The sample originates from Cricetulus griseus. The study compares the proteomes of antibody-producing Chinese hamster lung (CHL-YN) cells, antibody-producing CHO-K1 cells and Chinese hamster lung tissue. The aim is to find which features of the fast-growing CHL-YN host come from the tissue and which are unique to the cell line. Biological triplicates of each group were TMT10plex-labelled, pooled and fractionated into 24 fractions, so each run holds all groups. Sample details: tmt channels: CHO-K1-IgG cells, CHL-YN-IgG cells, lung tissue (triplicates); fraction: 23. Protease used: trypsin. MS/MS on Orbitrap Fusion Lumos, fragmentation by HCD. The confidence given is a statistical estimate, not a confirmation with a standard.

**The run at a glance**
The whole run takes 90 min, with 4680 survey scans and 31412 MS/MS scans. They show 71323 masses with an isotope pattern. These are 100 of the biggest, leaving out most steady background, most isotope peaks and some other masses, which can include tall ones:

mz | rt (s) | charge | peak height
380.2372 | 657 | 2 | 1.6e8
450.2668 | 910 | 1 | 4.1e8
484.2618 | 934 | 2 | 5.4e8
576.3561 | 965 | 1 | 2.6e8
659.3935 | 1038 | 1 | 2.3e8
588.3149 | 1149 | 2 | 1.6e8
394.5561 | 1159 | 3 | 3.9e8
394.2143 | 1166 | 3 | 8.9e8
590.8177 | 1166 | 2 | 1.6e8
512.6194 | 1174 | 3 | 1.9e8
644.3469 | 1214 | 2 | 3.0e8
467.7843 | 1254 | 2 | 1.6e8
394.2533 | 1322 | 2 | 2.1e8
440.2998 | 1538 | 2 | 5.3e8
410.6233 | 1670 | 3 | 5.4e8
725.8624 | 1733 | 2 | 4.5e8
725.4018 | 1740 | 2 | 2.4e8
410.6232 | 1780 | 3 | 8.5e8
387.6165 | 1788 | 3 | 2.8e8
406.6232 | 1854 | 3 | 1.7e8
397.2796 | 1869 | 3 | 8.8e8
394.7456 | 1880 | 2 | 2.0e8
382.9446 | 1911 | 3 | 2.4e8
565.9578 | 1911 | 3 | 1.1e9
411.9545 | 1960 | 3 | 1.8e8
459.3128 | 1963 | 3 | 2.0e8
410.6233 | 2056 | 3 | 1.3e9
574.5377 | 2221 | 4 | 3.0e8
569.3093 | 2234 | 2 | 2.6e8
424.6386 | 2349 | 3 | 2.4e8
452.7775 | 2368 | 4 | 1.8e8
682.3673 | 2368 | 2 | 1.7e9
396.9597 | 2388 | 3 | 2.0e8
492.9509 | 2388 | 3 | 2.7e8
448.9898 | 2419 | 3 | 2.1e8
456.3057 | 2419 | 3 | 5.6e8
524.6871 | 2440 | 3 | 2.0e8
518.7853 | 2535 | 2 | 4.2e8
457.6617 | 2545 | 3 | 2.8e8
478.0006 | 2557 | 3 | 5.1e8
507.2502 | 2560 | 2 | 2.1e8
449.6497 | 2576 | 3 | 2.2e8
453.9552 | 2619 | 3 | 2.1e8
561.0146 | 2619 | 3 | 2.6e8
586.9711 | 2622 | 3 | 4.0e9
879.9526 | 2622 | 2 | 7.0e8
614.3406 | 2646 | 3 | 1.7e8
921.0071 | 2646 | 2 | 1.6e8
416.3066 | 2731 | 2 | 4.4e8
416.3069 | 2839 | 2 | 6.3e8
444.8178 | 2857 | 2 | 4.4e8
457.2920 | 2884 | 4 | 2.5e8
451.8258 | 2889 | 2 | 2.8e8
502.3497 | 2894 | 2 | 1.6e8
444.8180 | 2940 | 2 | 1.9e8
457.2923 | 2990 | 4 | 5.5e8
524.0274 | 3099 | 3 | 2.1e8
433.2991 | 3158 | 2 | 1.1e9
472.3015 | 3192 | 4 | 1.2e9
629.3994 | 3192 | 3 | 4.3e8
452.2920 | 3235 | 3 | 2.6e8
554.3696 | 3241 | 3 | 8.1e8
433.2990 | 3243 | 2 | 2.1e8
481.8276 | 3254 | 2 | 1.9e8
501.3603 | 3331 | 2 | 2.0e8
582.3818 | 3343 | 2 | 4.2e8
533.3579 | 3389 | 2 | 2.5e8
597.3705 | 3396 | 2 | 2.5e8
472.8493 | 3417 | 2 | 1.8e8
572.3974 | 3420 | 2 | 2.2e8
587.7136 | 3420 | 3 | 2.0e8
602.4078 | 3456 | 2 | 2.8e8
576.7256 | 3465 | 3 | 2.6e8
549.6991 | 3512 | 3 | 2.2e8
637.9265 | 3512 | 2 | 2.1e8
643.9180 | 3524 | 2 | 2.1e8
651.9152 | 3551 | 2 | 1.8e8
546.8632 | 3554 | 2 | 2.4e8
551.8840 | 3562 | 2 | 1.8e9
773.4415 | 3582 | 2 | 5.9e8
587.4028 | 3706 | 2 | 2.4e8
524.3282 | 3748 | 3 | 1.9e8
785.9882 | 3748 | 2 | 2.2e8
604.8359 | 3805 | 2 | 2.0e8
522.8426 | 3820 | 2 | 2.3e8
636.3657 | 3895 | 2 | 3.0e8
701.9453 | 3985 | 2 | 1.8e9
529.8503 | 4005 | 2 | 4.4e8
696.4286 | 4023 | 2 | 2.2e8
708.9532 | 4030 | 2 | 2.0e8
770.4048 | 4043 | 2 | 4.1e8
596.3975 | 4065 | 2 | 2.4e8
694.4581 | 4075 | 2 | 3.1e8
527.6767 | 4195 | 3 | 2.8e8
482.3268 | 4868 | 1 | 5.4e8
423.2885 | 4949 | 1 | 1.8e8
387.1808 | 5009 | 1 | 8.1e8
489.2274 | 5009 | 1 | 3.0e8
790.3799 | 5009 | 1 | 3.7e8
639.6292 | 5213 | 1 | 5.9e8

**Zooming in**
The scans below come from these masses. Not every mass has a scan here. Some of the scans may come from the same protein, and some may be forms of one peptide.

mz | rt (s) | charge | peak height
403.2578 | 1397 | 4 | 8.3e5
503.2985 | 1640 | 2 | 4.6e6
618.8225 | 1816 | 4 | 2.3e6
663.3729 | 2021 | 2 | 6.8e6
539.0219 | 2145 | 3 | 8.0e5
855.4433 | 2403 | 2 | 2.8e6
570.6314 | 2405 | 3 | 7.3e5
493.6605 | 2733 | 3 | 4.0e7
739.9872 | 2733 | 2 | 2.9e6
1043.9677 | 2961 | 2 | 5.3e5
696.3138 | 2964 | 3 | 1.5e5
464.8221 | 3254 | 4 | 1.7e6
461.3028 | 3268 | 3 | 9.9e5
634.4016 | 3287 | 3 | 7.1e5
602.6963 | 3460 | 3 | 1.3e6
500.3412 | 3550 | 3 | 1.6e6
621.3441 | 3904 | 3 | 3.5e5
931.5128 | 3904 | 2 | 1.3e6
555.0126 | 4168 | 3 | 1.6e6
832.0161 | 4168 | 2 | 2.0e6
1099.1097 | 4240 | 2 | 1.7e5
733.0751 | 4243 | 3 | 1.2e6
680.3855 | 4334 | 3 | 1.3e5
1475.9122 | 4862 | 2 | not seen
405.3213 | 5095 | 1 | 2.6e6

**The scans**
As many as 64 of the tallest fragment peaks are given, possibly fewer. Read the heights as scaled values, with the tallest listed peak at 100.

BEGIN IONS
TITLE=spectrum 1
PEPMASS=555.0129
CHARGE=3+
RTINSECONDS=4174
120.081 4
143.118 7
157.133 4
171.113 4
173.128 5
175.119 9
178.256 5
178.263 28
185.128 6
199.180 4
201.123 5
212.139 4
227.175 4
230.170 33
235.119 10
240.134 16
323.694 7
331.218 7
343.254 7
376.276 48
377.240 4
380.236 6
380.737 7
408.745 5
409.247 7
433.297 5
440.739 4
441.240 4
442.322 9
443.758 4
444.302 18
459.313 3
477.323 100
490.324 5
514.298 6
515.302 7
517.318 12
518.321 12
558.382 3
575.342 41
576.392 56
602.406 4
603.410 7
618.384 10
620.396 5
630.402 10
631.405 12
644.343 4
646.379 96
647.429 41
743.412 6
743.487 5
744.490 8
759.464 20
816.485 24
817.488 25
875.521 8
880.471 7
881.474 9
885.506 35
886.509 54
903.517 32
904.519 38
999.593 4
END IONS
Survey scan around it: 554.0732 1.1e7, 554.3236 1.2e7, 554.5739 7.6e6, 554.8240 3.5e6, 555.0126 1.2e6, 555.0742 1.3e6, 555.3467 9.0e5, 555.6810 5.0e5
Shortlist:
  (+229.16)-TLMALGSLAVTK(+229.16) [high, 99%]
Ions assigned: int(LG-CO) = 143.118 | int(AL-CO) = 157.133 | int(LG) = 171.113 | int(SL-CO) = 173.128 | int(AL) = 185.128 | int(SL) = 201.123 | cleaved tag = 230.170 | b1 = 331.218 | y1 = 376.276 | b2 = 444.302 | y2-H2O = 459.313 | y2 = 477.323 | y3-H2O = 558.382 | b3 = 575.342 | y3 = 576.392 | a4 = 618.384 | y4-NH3 = 630.402 | b4 = 646.379 | y4 = 647.429 | y5-NH3 = 743.487 | b5 = 759.464 | b6 = 816.485 | b6 M+1 = 817.488 | a7 = 875.521 | b7-H2O = 885.506 | b7 = 903.517

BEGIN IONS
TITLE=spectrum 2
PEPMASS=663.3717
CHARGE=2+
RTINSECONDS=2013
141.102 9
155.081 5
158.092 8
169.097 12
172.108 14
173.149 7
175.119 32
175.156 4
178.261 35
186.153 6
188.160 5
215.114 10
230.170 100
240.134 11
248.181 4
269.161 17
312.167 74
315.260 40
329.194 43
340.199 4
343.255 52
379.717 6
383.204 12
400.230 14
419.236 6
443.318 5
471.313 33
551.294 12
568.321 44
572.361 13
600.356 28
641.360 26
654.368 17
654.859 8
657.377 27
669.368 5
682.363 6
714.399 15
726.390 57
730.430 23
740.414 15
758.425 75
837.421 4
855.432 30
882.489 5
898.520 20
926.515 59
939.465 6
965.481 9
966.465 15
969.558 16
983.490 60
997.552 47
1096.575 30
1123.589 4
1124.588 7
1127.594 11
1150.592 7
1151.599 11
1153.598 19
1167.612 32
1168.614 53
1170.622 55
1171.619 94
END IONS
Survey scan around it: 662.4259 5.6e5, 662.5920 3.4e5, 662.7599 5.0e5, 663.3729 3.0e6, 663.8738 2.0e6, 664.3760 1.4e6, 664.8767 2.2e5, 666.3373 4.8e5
Shortlist:
  (+229.16)-LQEGTPAAPGR [high, 99%]
Ions assigned: int(PA-CO) = 141.102 | int(PG) = 155.081 | y1-NH3 = 158.092 | int(PA) = 169.097 | y1 = 175.119 | y2-NH3 = 215.114 | cleaved tag = 230.170 | int(PAA) = 240.134 | y3-NH3 = 312.167 | a1 = 315.260 | y3 = 329.194 | b1 = 343.255 | y4-NH3 = 383.204 | y4 = 400.230 | a2 = 443.318 | b2 = 471.313 | y6-NH3 = 551.294 | y6 = 568.321 | a3 = 572.361 | b3 = 600.356 | prec-H2O 2+ = 654.368 | prec-NH3 2+ = 654.859 | b4 = 657.377 | y7 = 669.368 | y8 = 726.390 | a5 = 730.430 | b5-H2O = 740.414 | b5 = 758.425 | y9-H2O = 837.421 | y9 = 855.432 | a7 = 898.520 | b7 = 926.515 | y10-H2O = 965.481 | y10-NH3 = 966.465 | a8 = 969.558 | y10 = 983.490 | b8 = 997.552

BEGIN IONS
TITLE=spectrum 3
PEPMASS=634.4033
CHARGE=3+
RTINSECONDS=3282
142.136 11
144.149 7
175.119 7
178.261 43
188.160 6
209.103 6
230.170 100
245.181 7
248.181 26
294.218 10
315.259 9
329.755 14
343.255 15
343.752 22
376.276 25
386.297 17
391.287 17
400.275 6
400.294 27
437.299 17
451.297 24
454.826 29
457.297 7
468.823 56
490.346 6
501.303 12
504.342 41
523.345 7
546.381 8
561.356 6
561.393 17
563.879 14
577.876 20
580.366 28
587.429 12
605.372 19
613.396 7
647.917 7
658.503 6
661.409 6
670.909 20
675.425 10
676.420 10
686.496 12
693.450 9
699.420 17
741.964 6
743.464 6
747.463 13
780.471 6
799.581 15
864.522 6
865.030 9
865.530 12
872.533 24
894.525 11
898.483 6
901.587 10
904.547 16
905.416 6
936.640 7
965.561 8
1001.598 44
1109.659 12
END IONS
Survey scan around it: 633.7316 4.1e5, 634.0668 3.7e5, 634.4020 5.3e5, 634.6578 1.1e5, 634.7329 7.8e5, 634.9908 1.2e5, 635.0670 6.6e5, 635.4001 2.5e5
Shortlist: no confident match
Seems to contain ions of: (+229.16)-LNSK(+229.16)PPNIGFK(+229.16) (3+, m/z 634.73): y1 = 376.276 | b2 = 457.297 | y2 = 523.345 | y3 = 580.366 | y4 = 693.450 | b4 = 901.587 | y6 = 904.547 | y7 = 1001.598

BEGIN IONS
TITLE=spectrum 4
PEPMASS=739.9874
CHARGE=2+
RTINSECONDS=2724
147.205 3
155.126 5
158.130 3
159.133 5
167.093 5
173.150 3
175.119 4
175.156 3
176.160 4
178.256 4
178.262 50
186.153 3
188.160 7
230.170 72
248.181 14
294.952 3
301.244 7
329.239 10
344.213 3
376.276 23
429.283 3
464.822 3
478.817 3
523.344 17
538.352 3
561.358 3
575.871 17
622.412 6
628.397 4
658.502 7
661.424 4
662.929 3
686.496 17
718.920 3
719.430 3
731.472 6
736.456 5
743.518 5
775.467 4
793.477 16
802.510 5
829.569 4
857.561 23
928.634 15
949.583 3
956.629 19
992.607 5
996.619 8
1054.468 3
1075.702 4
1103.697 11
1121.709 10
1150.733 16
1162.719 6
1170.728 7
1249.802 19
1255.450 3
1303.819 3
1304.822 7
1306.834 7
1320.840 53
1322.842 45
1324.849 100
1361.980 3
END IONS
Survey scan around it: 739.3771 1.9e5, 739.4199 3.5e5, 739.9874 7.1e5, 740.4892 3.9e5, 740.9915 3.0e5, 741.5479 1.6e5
Shortlist:
  (+229.16)-VK(+229.16)GNVFK(+229.16) [high, 99%]
Ions assigned: cleaved tag = 230.170 | a1 = 301.244 | b1 = 329.239 | y1 = 376.276 | b4 2+ = 429.283 | b5 2+ = 478.817 | y2 = 523.344 | y6 2+ = 575.871 | y3 = 622.412 | int(K(+229.16)GNV) = 628.397 | a2 = 658.502 | b2 = 686.496 | y4-NH3 = 719.430 | prec-NH3 2+ = 731.472 | y4 = 736.456 | b3 = 743.518 | y5 = 793.477 | a4 = 829.569 | b4 = 857.561 | a5 = 928.634 | b5 = 956.629 | a6 = 1075.702 | b6 = 1103.697 | y6 = 1150.733

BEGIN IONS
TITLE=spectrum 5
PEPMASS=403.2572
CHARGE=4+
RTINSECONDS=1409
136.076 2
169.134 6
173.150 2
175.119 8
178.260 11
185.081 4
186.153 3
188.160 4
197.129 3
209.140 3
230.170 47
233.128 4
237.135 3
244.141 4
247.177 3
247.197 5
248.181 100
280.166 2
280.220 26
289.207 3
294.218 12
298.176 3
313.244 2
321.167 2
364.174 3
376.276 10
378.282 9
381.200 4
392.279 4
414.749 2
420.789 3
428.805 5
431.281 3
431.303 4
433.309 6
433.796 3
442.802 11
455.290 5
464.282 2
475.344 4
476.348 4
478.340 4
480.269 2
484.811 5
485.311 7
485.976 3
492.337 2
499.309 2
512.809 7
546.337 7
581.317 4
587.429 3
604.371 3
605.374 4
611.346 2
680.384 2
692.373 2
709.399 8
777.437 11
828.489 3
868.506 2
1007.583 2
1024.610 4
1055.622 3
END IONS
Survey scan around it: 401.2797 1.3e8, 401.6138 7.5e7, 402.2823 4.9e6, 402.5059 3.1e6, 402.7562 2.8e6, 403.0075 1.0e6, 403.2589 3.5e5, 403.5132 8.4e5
Shortlist:
  (+229.16)-K(+229.16)PVTVHSRAR as its M+1 isotope [medium, 70%]
  anything else [very low, 30%]
Ions assigned: y1 = 175.119 | cleaved tag = 230.170 | b1 2+ = 294.218 | b3 2+ = 392.279 | b4-H2O 2+ = 433.796 | b4 2+ = 442.802 | b8 3+ = 455.290 | b5 2+ = 492.337 | b1 = 587.429

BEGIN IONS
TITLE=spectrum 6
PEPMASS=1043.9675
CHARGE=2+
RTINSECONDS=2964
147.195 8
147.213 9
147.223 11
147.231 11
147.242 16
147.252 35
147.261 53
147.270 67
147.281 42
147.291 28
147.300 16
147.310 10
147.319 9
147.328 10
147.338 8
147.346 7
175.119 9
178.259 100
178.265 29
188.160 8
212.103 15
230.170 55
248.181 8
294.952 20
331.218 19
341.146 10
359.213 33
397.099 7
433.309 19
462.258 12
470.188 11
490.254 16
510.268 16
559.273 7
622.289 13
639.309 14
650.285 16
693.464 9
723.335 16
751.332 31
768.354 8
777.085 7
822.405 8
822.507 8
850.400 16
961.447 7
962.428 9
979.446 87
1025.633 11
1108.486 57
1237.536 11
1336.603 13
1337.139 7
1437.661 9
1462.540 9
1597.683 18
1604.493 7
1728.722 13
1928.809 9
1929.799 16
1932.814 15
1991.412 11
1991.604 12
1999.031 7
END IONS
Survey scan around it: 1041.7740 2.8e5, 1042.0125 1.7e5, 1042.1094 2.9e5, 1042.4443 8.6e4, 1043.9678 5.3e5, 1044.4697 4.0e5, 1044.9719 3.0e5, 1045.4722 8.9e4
Shortlist:
  (+229.16)-EMC(+57.02)TVEEPNEEFTSR [high, 99%]
Ions assigned: y1 = 175.119 | cleaved tag = 230.170 | a1 = 331.218 | int(EPN) = 341.146 | b1 = 359.213 | a2 = 462.258 | int(EEPN) = 470.188 | b2 = 490.254 | y4 = 510.268 | a3 = 622.289 | y5 = 639.309 | b3 = 650.285 | a4 = 723.335 | b4 = 751.332 | y6 = 768.354 | a5 = 822.405 | b5 = 850.400 | y8-NH3 = 962.428 | b6 = 979.446 | b7 = 1108.486 | y10 = 1237.536 | y11 = 1336.603 | y12 = 1437.661 | y13 = 1597.683 | y14 = 1728.722

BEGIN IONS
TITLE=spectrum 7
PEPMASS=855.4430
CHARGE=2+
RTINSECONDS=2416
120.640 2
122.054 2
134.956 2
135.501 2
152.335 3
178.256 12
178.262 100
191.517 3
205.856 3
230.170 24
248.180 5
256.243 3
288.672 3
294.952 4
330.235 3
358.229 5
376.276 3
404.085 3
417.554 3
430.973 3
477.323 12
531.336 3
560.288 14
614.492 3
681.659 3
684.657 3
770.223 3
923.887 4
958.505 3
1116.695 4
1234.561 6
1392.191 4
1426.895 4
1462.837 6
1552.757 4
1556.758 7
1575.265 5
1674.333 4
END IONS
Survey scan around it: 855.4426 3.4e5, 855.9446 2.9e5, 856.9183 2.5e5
Shortlist:
  (+229.16)-QSDVGLEC(+57.02)DTK(+229.16) [fairly high, 90%]
Ions assigned: cleaved tag = 230.170 | a1 = 330.235 | b1 = 358.229 | y1 = 376.276 | y2 = 477.323 | b3 = 560.288 | b7 = 958.505

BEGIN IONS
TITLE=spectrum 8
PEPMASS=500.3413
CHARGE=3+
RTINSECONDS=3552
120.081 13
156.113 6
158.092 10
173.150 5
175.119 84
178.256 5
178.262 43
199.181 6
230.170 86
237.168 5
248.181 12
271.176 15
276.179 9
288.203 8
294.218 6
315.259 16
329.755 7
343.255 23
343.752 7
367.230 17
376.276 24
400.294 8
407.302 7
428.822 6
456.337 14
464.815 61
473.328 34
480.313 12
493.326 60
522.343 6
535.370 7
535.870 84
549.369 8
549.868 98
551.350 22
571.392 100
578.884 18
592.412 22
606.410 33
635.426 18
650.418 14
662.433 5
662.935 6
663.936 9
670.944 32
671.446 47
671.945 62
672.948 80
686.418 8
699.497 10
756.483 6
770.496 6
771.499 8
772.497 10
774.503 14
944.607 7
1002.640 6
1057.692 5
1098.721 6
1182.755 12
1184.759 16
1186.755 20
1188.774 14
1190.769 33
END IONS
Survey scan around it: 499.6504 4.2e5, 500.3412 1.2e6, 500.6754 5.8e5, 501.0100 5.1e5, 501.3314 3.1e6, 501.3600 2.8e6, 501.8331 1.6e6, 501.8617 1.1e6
Shortlist:
  (+229.16)-LIK(+229.16)DGLIIR [high, 99%]
Ions assigned: y1-NH3 = 158.092 | y1 = 175.119 | cleaved tag = 230.170 | y2-NH3 = 271.176 | y2 = 288.203 | a1 = 315.259 | b1 = 343.255 | b3 2+ = 407.302 | b2 = 456.337 | b4 2+ = 464.815 | b5 2+ = 493.326 | y7 2+ = 522.343 | b6 2+ = 549.868 | y5 = 571.392 | y8 2+ = 578.884 | b7 2+ = 606.410 | y6 = 686.418 | b6 = 1098.721

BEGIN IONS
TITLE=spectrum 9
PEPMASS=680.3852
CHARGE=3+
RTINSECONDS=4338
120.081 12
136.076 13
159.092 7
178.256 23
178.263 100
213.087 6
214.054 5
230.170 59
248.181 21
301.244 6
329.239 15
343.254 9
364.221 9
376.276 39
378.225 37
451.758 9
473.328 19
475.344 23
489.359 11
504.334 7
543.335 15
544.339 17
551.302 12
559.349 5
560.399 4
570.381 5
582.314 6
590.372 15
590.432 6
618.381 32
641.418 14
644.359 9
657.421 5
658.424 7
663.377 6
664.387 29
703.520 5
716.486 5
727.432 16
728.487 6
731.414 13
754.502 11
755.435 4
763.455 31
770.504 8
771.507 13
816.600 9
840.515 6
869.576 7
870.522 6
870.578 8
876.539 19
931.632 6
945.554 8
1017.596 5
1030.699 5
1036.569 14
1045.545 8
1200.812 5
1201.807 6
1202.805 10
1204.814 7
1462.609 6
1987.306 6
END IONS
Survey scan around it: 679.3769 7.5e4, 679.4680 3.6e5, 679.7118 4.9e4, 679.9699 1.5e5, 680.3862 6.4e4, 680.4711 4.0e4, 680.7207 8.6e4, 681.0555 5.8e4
Shortlist:
  (+229.16)-SSFLVLC(+57.02)YLHDVK(+229.16) [high, 99%]
Ions assigned: imm F = 120.081 | imm Y = 136.076 | cleaved tag = 230.170 | y4 2+ = 364.221 | y1 = 376.276 | y2 = 475.344 | b3 = 551.302 | y3 = 590.372 | b4 = 664.387 | y4 = 727.432 | b5 = 763.455 | y5 = 840.515 | b6 = 876.539 | b7 = 1036.569
Probable second peptide in the scan: (+229.16)-LWDLVAGK(+229.16) (2+, m/z 680.42): y3 = 504.334 | b3 = 644.359 | y5 = 716.486 | y7 = 1017.596

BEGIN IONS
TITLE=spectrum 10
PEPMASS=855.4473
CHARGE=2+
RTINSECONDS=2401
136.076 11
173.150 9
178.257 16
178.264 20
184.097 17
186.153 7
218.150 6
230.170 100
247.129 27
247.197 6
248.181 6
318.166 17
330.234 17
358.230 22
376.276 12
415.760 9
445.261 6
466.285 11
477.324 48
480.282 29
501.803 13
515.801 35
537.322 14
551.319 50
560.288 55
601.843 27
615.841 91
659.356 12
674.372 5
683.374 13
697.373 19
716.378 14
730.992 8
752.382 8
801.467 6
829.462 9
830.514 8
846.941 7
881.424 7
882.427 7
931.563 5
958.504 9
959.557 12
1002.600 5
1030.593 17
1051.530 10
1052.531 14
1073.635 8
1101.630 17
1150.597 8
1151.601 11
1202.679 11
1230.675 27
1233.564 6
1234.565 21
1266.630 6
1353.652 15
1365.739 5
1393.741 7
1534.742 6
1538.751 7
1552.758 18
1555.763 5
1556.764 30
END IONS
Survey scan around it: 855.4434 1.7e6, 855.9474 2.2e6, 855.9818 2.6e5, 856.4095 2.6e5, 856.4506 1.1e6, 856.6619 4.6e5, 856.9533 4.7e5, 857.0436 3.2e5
The same precursor as scan 7 and at about the same time. Shared peaks include that scan's b1, b3, b7, y1 and y2.
Shortlist:
  (+229.16)-QSDVGLEC(+57.02)DTK(+229.16) [high, 99%]
Ions assigned: cleaved tag = 230.170 | a1 = 330.234 | b1 = 358.230 | y1 = 376.276 | b2 = 445.261 | y2 = 477.324 | b3 = 560.288 | b4 = 659.356 | b5 = 716.378 | y4 = 752.382 | a6 = 801.467 | b6 = 829.462 | y5 = 881.424 | y5 M+1 = 882.427 | b7 = 958.504 | y7 = 1051.530 | y8 = 1150.597 | y8 M+1 = 1151.601 | b9 = 1233.564

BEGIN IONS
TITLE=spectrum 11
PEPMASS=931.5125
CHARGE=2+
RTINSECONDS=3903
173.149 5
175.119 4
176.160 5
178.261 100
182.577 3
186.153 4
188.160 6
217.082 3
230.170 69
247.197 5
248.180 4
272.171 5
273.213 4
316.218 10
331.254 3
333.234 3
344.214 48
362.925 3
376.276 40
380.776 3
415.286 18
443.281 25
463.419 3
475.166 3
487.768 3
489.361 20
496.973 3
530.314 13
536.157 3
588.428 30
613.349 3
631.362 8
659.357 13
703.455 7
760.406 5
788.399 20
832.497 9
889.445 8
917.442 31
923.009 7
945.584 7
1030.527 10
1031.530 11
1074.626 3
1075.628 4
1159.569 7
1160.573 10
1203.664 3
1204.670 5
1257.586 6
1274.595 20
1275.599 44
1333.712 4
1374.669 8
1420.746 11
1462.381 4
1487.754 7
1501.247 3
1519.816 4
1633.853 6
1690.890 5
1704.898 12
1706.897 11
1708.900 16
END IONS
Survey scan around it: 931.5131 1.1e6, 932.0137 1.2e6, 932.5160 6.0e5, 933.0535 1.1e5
Shortlist:
  (+229.16)-NVSEEEIEDVLK(+229.16) [high, 99%]
Ions assigned: int(SE) = 217.082 | cleaved tag = 230.170 | a1 = 316.218 | b1 = 344.214 | y1 = 376.276 | a2 = 415.286 | b2 = 443.281 | int(SEEE) = 475.166 | y2 = 489.361 | b3 = 530.314 | y3 = 588.428 | a4 = 631.362 | b4 = 659.357 | y4 = 703.455 | a5 = 760.406 | b5 = 788.399 | y5 = 832.497 | a6 = 889.445 | b6 = 917.442 | y6 = 945.584 | b7 = 1030.527 | b7 M+1 = 1031.530 | y7 = 1074.626 | y7 M+1 = 1075.628 | b8 = 1159.569 | y8 = 1203.664 | y8 M+1 = 1204.670 | b9 = 1274.595

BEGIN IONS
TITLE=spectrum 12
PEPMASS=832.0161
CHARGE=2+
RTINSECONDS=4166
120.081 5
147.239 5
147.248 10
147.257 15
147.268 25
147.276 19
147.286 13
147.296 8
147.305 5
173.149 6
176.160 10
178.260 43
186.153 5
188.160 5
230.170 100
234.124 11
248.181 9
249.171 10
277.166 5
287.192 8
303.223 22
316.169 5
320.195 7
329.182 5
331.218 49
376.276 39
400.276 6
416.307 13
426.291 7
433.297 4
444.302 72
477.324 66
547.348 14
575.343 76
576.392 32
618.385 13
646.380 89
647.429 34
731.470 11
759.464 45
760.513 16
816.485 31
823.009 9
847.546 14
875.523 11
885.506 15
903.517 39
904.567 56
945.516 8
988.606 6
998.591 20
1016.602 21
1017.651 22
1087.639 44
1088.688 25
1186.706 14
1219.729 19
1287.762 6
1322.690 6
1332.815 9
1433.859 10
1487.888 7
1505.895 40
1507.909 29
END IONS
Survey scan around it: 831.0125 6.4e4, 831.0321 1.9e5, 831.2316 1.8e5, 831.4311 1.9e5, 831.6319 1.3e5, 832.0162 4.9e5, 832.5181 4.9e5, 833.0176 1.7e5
Same neutral mass as scan 1, in a different charge state and at about the same time. The peaks in common include that scan's b4, b5, b6, b7, y1, y2, y3 and y4.
Shortlist:
  (+229.16)-TLMALGSLAVTK(+229.16) [high, 99%]
Ions assigned: cleaved tag = 230.170 | a1 = 303.223 | int(LMA) = 316.169 | int(ALGS) = 329.182 | b1 = 331.218 | y1 = 376.276 | a2 = 416.307 | b2-H2O = 426.291 | b2 = 444.302 | y2 = 477.324 | a3 = 547.348 | b3 = 575.343 | y3 = 576.392 | a4 = 618.385 | b4 = 646.380 | y4 = 647.429 | a5 = 731.470 | b5 = 759.464 | y5 = 760.513 | b6 = 816.485 | prec-H2O 2+ = 823.009 | y6 = 847.546 | a7 = 875.523 | b7-H2O = 885.506 | b7 = 903.517 | y7 = 904.567 | a8 = 988.606 | b8-H2O = 998.591 | b8 = 1016.602 | y8 = 1017.651 | b9 = 1087.639 | y9 = 1088.688 | b10 = 1186.706 | y10 = 1219.729 | b11 = 1287.762 | y11 = 1332.815

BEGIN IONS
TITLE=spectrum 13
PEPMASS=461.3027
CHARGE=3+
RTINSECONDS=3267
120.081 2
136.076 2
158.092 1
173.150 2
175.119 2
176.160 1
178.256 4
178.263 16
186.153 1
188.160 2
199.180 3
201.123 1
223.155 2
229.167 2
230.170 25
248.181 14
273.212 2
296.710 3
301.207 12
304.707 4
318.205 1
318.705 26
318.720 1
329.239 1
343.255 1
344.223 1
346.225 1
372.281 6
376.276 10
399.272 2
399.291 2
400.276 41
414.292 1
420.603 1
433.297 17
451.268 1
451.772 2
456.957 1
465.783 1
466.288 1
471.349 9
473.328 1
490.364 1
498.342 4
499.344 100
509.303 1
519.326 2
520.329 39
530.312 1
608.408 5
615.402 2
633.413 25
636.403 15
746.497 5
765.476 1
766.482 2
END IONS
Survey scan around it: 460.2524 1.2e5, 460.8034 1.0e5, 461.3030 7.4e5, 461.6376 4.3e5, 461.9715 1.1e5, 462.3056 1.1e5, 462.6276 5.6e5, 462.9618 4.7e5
Shortlist:
  (+229.16)-AVVHLLSGK(+229.16) [high, 99%]
Ions assigned: int(LS) = 201.123 | cleaved tag = 230.170 | a1 = 273.212 | b1 = 301.207 | b4 2+ = 318.705 | a2 = 372.281 | y1 = 376.276 | b2 = 400.276 | y2 = 433.297 | int(HLLS) = 451.268 | a3 = 471.349 | b3 = 499.344 | y3 = 520.329 | a4 = 608.408 | y4-H2O = 615.402 | y4 = 633.413 | b4 = 636.403 | y5 = 746.497

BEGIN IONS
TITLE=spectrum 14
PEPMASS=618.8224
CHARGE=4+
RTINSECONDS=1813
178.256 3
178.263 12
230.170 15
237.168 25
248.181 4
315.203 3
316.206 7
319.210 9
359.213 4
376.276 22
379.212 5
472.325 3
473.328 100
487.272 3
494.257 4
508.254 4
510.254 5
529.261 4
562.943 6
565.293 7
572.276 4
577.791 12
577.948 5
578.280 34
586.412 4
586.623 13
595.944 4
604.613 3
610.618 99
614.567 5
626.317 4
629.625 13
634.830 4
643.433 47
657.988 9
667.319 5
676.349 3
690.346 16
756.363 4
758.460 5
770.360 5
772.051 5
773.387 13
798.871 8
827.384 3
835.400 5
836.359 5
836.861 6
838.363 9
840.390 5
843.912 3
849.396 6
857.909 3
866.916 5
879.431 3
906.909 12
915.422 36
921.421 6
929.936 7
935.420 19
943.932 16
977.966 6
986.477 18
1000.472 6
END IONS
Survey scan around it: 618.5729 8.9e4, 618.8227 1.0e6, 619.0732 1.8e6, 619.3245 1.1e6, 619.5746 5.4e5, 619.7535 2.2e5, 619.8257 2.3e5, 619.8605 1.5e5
Shortlist:
  (+229.16)-EQNREERPQC(+57.02)GTN(+0.98)GLPK(+229.16) [high, 99%]
Ions assigned: cleaved tag = 230.170 | y2 2+ = 237.168 | b1 = 359.213 | y1 = 376.276 | b4 2+ = 379.212 | y2 = 473.328 | b2 = 487.272 | b6 2+ = 508.254 | b12 3+ = 572.276 | b7-NH3 2+ = 577.791 | y3 = 586.412 | b13 3+ = 610.618 | prec-NH3 4+ = 614.567 | b8-NH3 2+ = 626.317 | b14 3+ = 629.625 | b8 2+ = 634.830 | y4 = 643.433 | b15 3+ = 667.319 | b9-NH3 2+ = 690.346 | y5 = 758.460 | b10-NH3 2+ = 770.360 | b11-NH3 2+ = 798.871 | b12-NH3 2+ = 849.396 | b12 2+ = 857.909 | b13-NH3 2+ = 906.909 | b13 2+ = 915.422 | b14-NH3 2+ = 935.420 | b14 2+ = 943.932 | b15 2+ = 1000.472

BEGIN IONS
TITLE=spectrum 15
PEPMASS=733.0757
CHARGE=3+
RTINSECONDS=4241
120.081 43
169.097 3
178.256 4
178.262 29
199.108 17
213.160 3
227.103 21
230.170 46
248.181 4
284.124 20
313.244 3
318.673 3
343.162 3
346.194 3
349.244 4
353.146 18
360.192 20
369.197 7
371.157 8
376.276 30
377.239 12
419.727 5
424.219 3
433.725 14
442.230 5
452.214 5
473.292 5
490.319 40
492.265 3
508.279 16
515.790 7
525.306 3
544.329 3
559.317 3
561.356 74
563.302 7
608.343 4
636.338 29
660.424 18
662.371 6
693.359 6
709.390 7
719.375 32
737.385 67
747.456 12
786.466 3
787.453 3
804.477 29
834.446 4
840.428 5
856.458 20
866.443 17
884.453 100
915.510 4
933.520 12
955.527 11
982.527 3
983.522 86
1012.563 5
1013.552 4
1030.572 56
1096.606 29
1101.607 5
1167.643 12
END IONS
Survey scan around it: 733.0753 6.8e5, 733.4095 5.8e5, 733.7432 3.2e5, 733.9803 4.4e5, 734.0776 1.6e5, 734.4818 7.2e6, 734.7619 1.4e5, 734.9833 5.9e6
Shortlist:
  (+229.16)-FMQTFVLAPEGSVANK(+229.16) [high, 99%]
Ions assigned: imm F = 120.081 | int(AP) = 169.097 | int(PE-CO) = 199.108 | int(VL) = 213.160 | int(PE) = 227.103 | cleaved tag = 230.170 | int(PEG) = 284.124 | a1 = 349.244 | int(PEGS) = 371.157 | y1 = 376.276 | b1 = 377.239 | y2-NH3 = 473.292 | y2 = 490.319 | b2 = 508.279 | y8 2+ = 515.790 | y3-NH3 = 544.329 | y3 = 561.356 | a3 = 608.343 | b3 = 636.338 | y4 = 660.424 | a4 = 709.390 | b4-H2O = 719.375 | b4 = 737.385 | y5 = 747.456 | y6-H2O = 786.466 | y6-NH3 = 787.453 | y6 = 804.477 | a5 = 856.458 | b5-H2O = 866.443 | b5 = 884.453 | y7-H2O = 915.510 | y7 = 933.520 | a6 = 955.527 | b6 = 983.522 | y8-H2O = 1012.563 | y8-NH3 = 1013.552 | y8 = 1030.572 | b7 = 1096.606 | y9 = 1101.607 | b8 = 1167.643

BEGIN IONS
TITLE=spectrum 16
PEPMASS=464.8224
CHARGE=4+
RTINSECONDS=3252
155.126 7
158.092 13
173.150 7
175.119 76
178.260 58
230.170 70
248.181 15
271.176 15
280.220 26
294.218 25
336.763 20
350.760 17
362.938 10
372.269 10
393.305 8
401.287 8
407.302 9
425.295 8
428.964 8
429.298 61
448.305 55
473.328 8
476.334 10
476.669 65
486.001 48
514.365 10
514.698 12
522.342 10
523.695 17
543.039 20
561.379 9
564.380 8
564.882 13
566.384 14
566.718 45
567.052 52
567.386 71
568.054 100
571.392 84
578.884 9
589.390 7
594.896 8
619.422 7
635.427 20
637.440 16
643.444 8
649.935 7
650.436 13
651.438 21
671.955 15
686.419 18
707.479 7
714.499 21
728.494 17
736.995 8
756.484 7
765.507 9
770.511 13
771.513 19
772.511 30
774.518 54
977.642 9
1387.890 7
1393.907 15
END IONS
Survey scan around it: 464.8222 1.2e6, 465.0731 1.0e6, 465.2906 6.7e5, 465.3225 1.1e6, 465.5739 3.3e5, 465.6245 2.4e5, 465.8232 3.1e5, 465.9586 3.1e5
Compared with scan 8, the neutral mass is about 357.26 Da heavier. The peaks in common include scan 8's y1, y5, y6, y7 2+ and y8 2+. Moved by the same mass, divided by the ion's charge: that scan's b4 2+ to 643.444 (b5 2+ here), b5 2+ to 671.955 (b6 2+ here), b6 2+ to 728.494 (b7 2+ here).
Shortlist:
  (+229.16)-K(+229.16)LIK(+229.16)DGLIIR [high, 99%]
Ions assigned: y1-NH3 = 158.092 | y1 = 175.119 | cleaved tag = 230.170 | y2-NH3 = 271.176 | b1 2+ = 294.218 | b2 2+ = 350.760 | y3 = 401.287 | b3 2+ = 407.302 | b5 3+ = 429.298 | b6 3+ = 448.305 | b7 3+ = 486.001 | y7 2+ = 522.342 | b8 3+ = 523.695 | y5 = 571.392 | y8 2+ = 578.884 | y9 2+ = 635.427 | b5 2+ = 643.444 | b6 2+ = 671.955 | y6 = 686.419 | b7 2+ = 728.494

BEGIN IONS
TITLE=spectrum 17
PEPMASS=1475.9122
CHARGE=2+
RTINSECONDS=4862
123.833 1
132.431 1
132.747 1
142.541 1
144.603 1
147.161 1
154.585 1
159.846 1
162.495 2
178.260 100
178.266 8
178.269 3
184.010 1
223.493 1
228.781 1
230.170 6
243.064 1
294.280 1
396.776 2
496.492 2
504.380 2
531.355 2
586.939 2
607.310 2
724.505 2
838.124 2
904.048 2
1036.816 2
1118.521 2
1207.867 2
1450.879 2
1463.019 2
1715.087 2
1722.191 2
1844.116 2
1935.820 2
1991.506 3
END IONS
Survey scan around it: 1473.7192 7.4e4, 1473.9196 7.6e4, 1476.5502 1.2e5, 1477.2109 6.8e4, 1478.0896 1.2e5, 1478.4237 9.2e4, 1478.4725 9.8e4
Shortlist: unidentified

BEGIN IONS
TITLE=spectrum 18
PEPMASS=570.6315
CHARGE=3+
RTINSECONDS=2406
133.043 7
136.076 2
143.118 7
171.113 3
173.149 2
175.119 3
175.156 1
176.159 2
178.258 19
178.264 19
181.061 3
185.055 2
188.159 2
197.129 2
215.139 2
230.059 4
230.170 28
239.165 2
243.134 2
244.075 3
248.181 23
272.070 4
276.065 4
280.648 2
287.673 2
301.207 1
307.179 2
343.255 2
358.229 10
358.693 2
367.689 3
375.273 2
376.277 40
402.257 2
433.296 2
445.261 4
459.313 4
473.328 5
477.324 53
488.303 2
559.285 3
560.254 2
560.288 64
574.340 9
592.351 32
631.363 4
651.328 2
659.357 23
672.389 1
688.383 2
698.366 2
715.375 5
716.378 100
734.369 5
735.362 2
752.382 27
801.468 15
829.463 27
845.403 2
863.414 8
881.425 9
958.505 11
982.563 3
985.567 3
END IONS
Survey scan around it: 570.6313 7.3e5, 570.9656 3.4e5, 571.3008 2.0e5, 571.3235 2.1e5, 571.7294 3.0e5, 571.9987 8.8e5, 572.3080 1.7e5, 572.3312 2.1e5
The same neutral mass as scan 7, at another charge and at about the same time. Shared peaks include that scan's b1, b3, b7, y1 and y2.
Shortlist:
  (+229.16)-QSDVGLEC(+57.02)DTK(+229.16) [high, 99%]
Ions assigned: imm C(cam) = 133.043 | int(GL-CO) = 143.118 | int(GL) = 171.113 | int(LE-CO) = 215.139 | cleaved tag = 230.170 | y2 2+ = 239.165 | int(LE) = 243.134 | int(C(+57.02)D) = 276.065 | y3-H2O 2+ = 287.673 | b1 = 358.229 | y4-H2O 2+ = 367.689 | y1 = 376.277 | b2 = 445.261 | y2-H2O = 459.313 | y2 = 477.324 | b3 = 560.288 | y3-H2O = 574.340 | y3 = 592.351 | a4 = 631.363 | b4 = 659.357 | a5 = 688.383 | b5-H2O = 698.366 | b5 = 716.378 | y4-H2O = 734.369 | y4-NH3 = 735.362 | y4 = 752.382 | a6 = 801.468 | b6 = 829.463 | y5-H2O = 863.414 | y5 = 881.425 | b7 = 958.505

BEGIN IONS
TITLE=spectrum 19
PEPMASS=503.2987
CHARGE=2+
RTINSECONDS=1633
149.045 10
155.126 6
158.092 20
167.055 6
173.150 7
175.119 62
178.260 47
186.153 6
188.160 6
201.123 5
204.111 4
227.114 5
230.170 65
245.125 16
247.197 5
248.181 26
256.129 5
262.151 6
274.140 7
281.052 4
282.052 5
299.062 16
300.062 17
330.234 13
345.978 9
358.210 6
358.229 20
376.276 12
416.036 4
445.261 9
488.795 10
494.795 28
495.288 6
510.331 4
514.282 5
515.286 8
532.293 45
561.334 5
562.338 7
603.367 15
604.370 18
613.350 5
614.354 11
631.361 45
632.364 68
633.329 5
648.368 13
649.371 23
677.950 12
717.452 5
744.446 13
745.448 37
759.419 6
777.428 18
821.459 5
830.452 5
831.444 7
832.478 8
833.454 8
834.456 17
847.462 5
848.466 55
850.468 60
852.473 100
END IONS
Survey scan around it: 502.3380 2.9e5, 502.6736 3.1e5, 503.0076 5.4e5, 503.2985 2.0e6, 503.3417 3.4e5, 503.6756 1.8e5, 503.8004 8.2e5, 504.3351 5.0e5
Shortlist:
  (+229.16)-QSSVLSR [high, 99%]
Ions assigned: y1-NH3 = 158.092 | y1 = 175.119 | cleaved tag = 230.170 | y2-NH3 = 245.125 | int(SSV-H2O) = 256.129 | y2 = 262.151 | int(SSV) = 274.140 | a1 = 330.234 | y3-NH3 = 358.210 | b1 = 358.229 | b2 = 445.261 | b3-H2O = 514.282 | b3 = 532.293 | y5 = 561.334 | a4 = 603.367 | b4-H2O = 613.350 | b4 = 631.361 | y6 = 648.368 | b5 = 744.446

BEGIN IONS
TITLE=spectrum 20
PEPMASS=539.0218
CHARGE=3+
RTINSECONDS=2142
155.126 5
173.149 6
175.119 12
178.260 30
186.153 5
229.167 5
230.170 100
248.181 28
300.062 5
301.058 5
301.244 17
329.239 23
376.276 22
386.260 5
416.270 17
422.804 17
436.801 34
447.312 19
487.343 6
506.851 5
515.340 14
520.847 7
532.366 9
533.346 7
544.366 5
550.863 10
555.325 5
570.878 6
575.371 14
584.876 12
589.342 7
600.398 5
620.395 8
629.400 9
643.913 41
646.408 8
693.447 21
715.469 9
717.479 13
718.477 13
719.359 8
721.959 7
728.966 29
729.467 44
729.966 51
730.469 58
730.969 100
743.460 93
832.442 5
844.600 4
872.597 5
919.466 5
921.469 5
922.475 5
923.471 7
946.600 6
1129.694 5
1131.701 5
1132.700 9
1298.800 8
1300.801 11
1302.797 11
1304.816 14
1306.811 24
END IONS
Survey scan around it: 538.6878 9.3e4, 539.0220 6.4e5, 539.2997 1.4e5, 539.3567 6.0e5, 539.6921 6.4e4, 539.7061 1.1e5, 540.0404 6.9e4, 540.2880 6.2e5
Shortlist:
  (+229.16)-VSVK(+229.16)PAQAK(+229.16) [high, 99%]
Ions assigned: cleaved tag = 230.170 | a1 = 301.244 | b1 = 329.239 | y1 = 376.276 | b2 = 416.270 | b4 2+ = 436.801 | y2 = 447.312 | a3 = 487.343 | b3 = 515.340 | b6 2+ = 520.847 | prec-NH3 3+ = 533.346 | int(SVK(+229.16)) = 544.366 | y6 2+ = 550.863 | y3 = 575.371 | b7 2+ = 584.876 | y7 2+ = 600.398 | b8 2+ = 620.395 | y8 2+ = 643.913 | y4 = 646.408 | y5 = 743.460 | a4 = 844.600 | b4 = 872.597

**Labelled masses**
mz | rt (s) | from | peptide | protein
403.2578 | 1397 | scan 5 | (+229.16)-K(+229.16)PVTVHSRAR as its M+1 isotope (uncertain) | Rpl19, if the peptide is right
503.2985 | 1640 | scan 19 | (+229.16)-QSSVLSR | Dnttip2
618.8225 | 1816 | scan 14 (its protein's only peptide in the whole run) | (+229.16)-EQNREERPQC(+57.02)GTN(+0.98)GLPK(+229.16) | C1H4orf3 (rests on one peptide)
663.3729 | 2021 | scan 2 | (+229.16)-LQEGTPAAPGR | Tcof1
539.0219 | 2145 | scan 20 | (+229.16)-VSVK(+229.16)PAQAK(+229.16) | Tcof1
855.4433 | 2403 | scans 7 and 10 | (+229.16)-QSDVGLEC(+57.02)DTK(+229.16) | Dnttip2
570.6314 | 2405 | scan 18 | (+229.16)-QSDVGLEC(+57.02)DTK(+229.16) | Dnttip2
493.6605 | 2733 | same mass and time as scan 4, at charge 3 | (+229.16)-VK(+229.16)GNVFK(+229.16) | Rpl19
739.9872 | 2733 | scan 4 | (+229.16)-VK(+229.16)GNVFK(+229.16) | Rpl19
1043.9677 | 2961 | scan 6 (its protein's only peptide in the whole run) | (+229.16)-EMC(+57.02)TVEEPNEEFTSR | Clock (rests on one peptide)
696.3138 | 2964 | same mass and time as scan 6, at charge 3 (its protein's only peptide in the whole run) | (+229.16)-EMC(+57.02)TVEEPNEEFTSR | Clock (rests on one peptide)
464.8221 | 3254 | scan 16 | (+229.16)-K(+229.16)LIK(+229.16)DGLIIR | Rpl19
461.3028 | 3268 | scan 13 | (+229.16)-AVVHLLSGK(+229.16) | Tcof1
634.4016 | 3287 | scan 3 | unknown | -
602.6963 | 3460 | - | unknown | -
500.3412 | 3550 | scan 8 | (+229.16)-LIK(+229.16)DGLIIR | Rpl19
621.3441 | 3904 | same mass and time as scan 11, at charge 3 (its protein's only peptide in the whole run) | (+229.16)-NVSEEEIEDVLK(+229.16) | arylamine N-acetyltransferase (A0A8C2MN22) (rests on one peptide)
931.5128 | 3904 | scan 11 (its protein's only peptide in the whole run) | (+229.16)-NVSEEEIEDVLK(+229.16) | arylamine N-acetyltransferase (A0A8C2MN22) (rests on one peptide)
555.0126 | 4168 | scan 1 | (+229.16)-TLMALGSLAVTK(+229.16) | Tagln
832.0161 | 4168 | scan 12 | (+229.16)-TLMALGSLAVTK(+229.16) | Tagln
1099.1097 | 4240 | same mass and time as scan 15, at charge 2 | (+229.16)-FMQTFVLAPEGSVANK(+229.16) | G3bp1
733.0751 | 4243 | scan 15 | (+229.16)-FMQTFVLAPEGSVANK(+229.16) | G3bp1
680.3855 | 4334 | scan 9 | (+229.16)-SSFLVLC(+57.02)YLHDVK(+229.16) | Prep
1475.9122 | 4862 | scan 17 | unknown | -
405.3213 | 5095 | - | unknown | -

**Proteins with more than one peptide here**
- Scans 2, 13 and 20: 3 peptides of Treacle protein isoform X2 (Tcof1, A0A9J7GTW8). These scans cover residues 148-156, 217-225 and 252-262 of its 1348 residues.
- Scans 4, 8 and 16: 3 peptides of Ribosomal protein L19 (Rpl19, A0A8C2LN94). These scans cover residues 43-52 and 127-133 of its 196 residues. Scan 5 may belong here too.
- Scans 7, 10, 18 and 19: 2 peptides of Deoxynucleotidyltransferase terminal-interacting protein 2 (Dnttip2, G3IG95). These scans cover residues 51-57 and 418-428 of its 758 residues.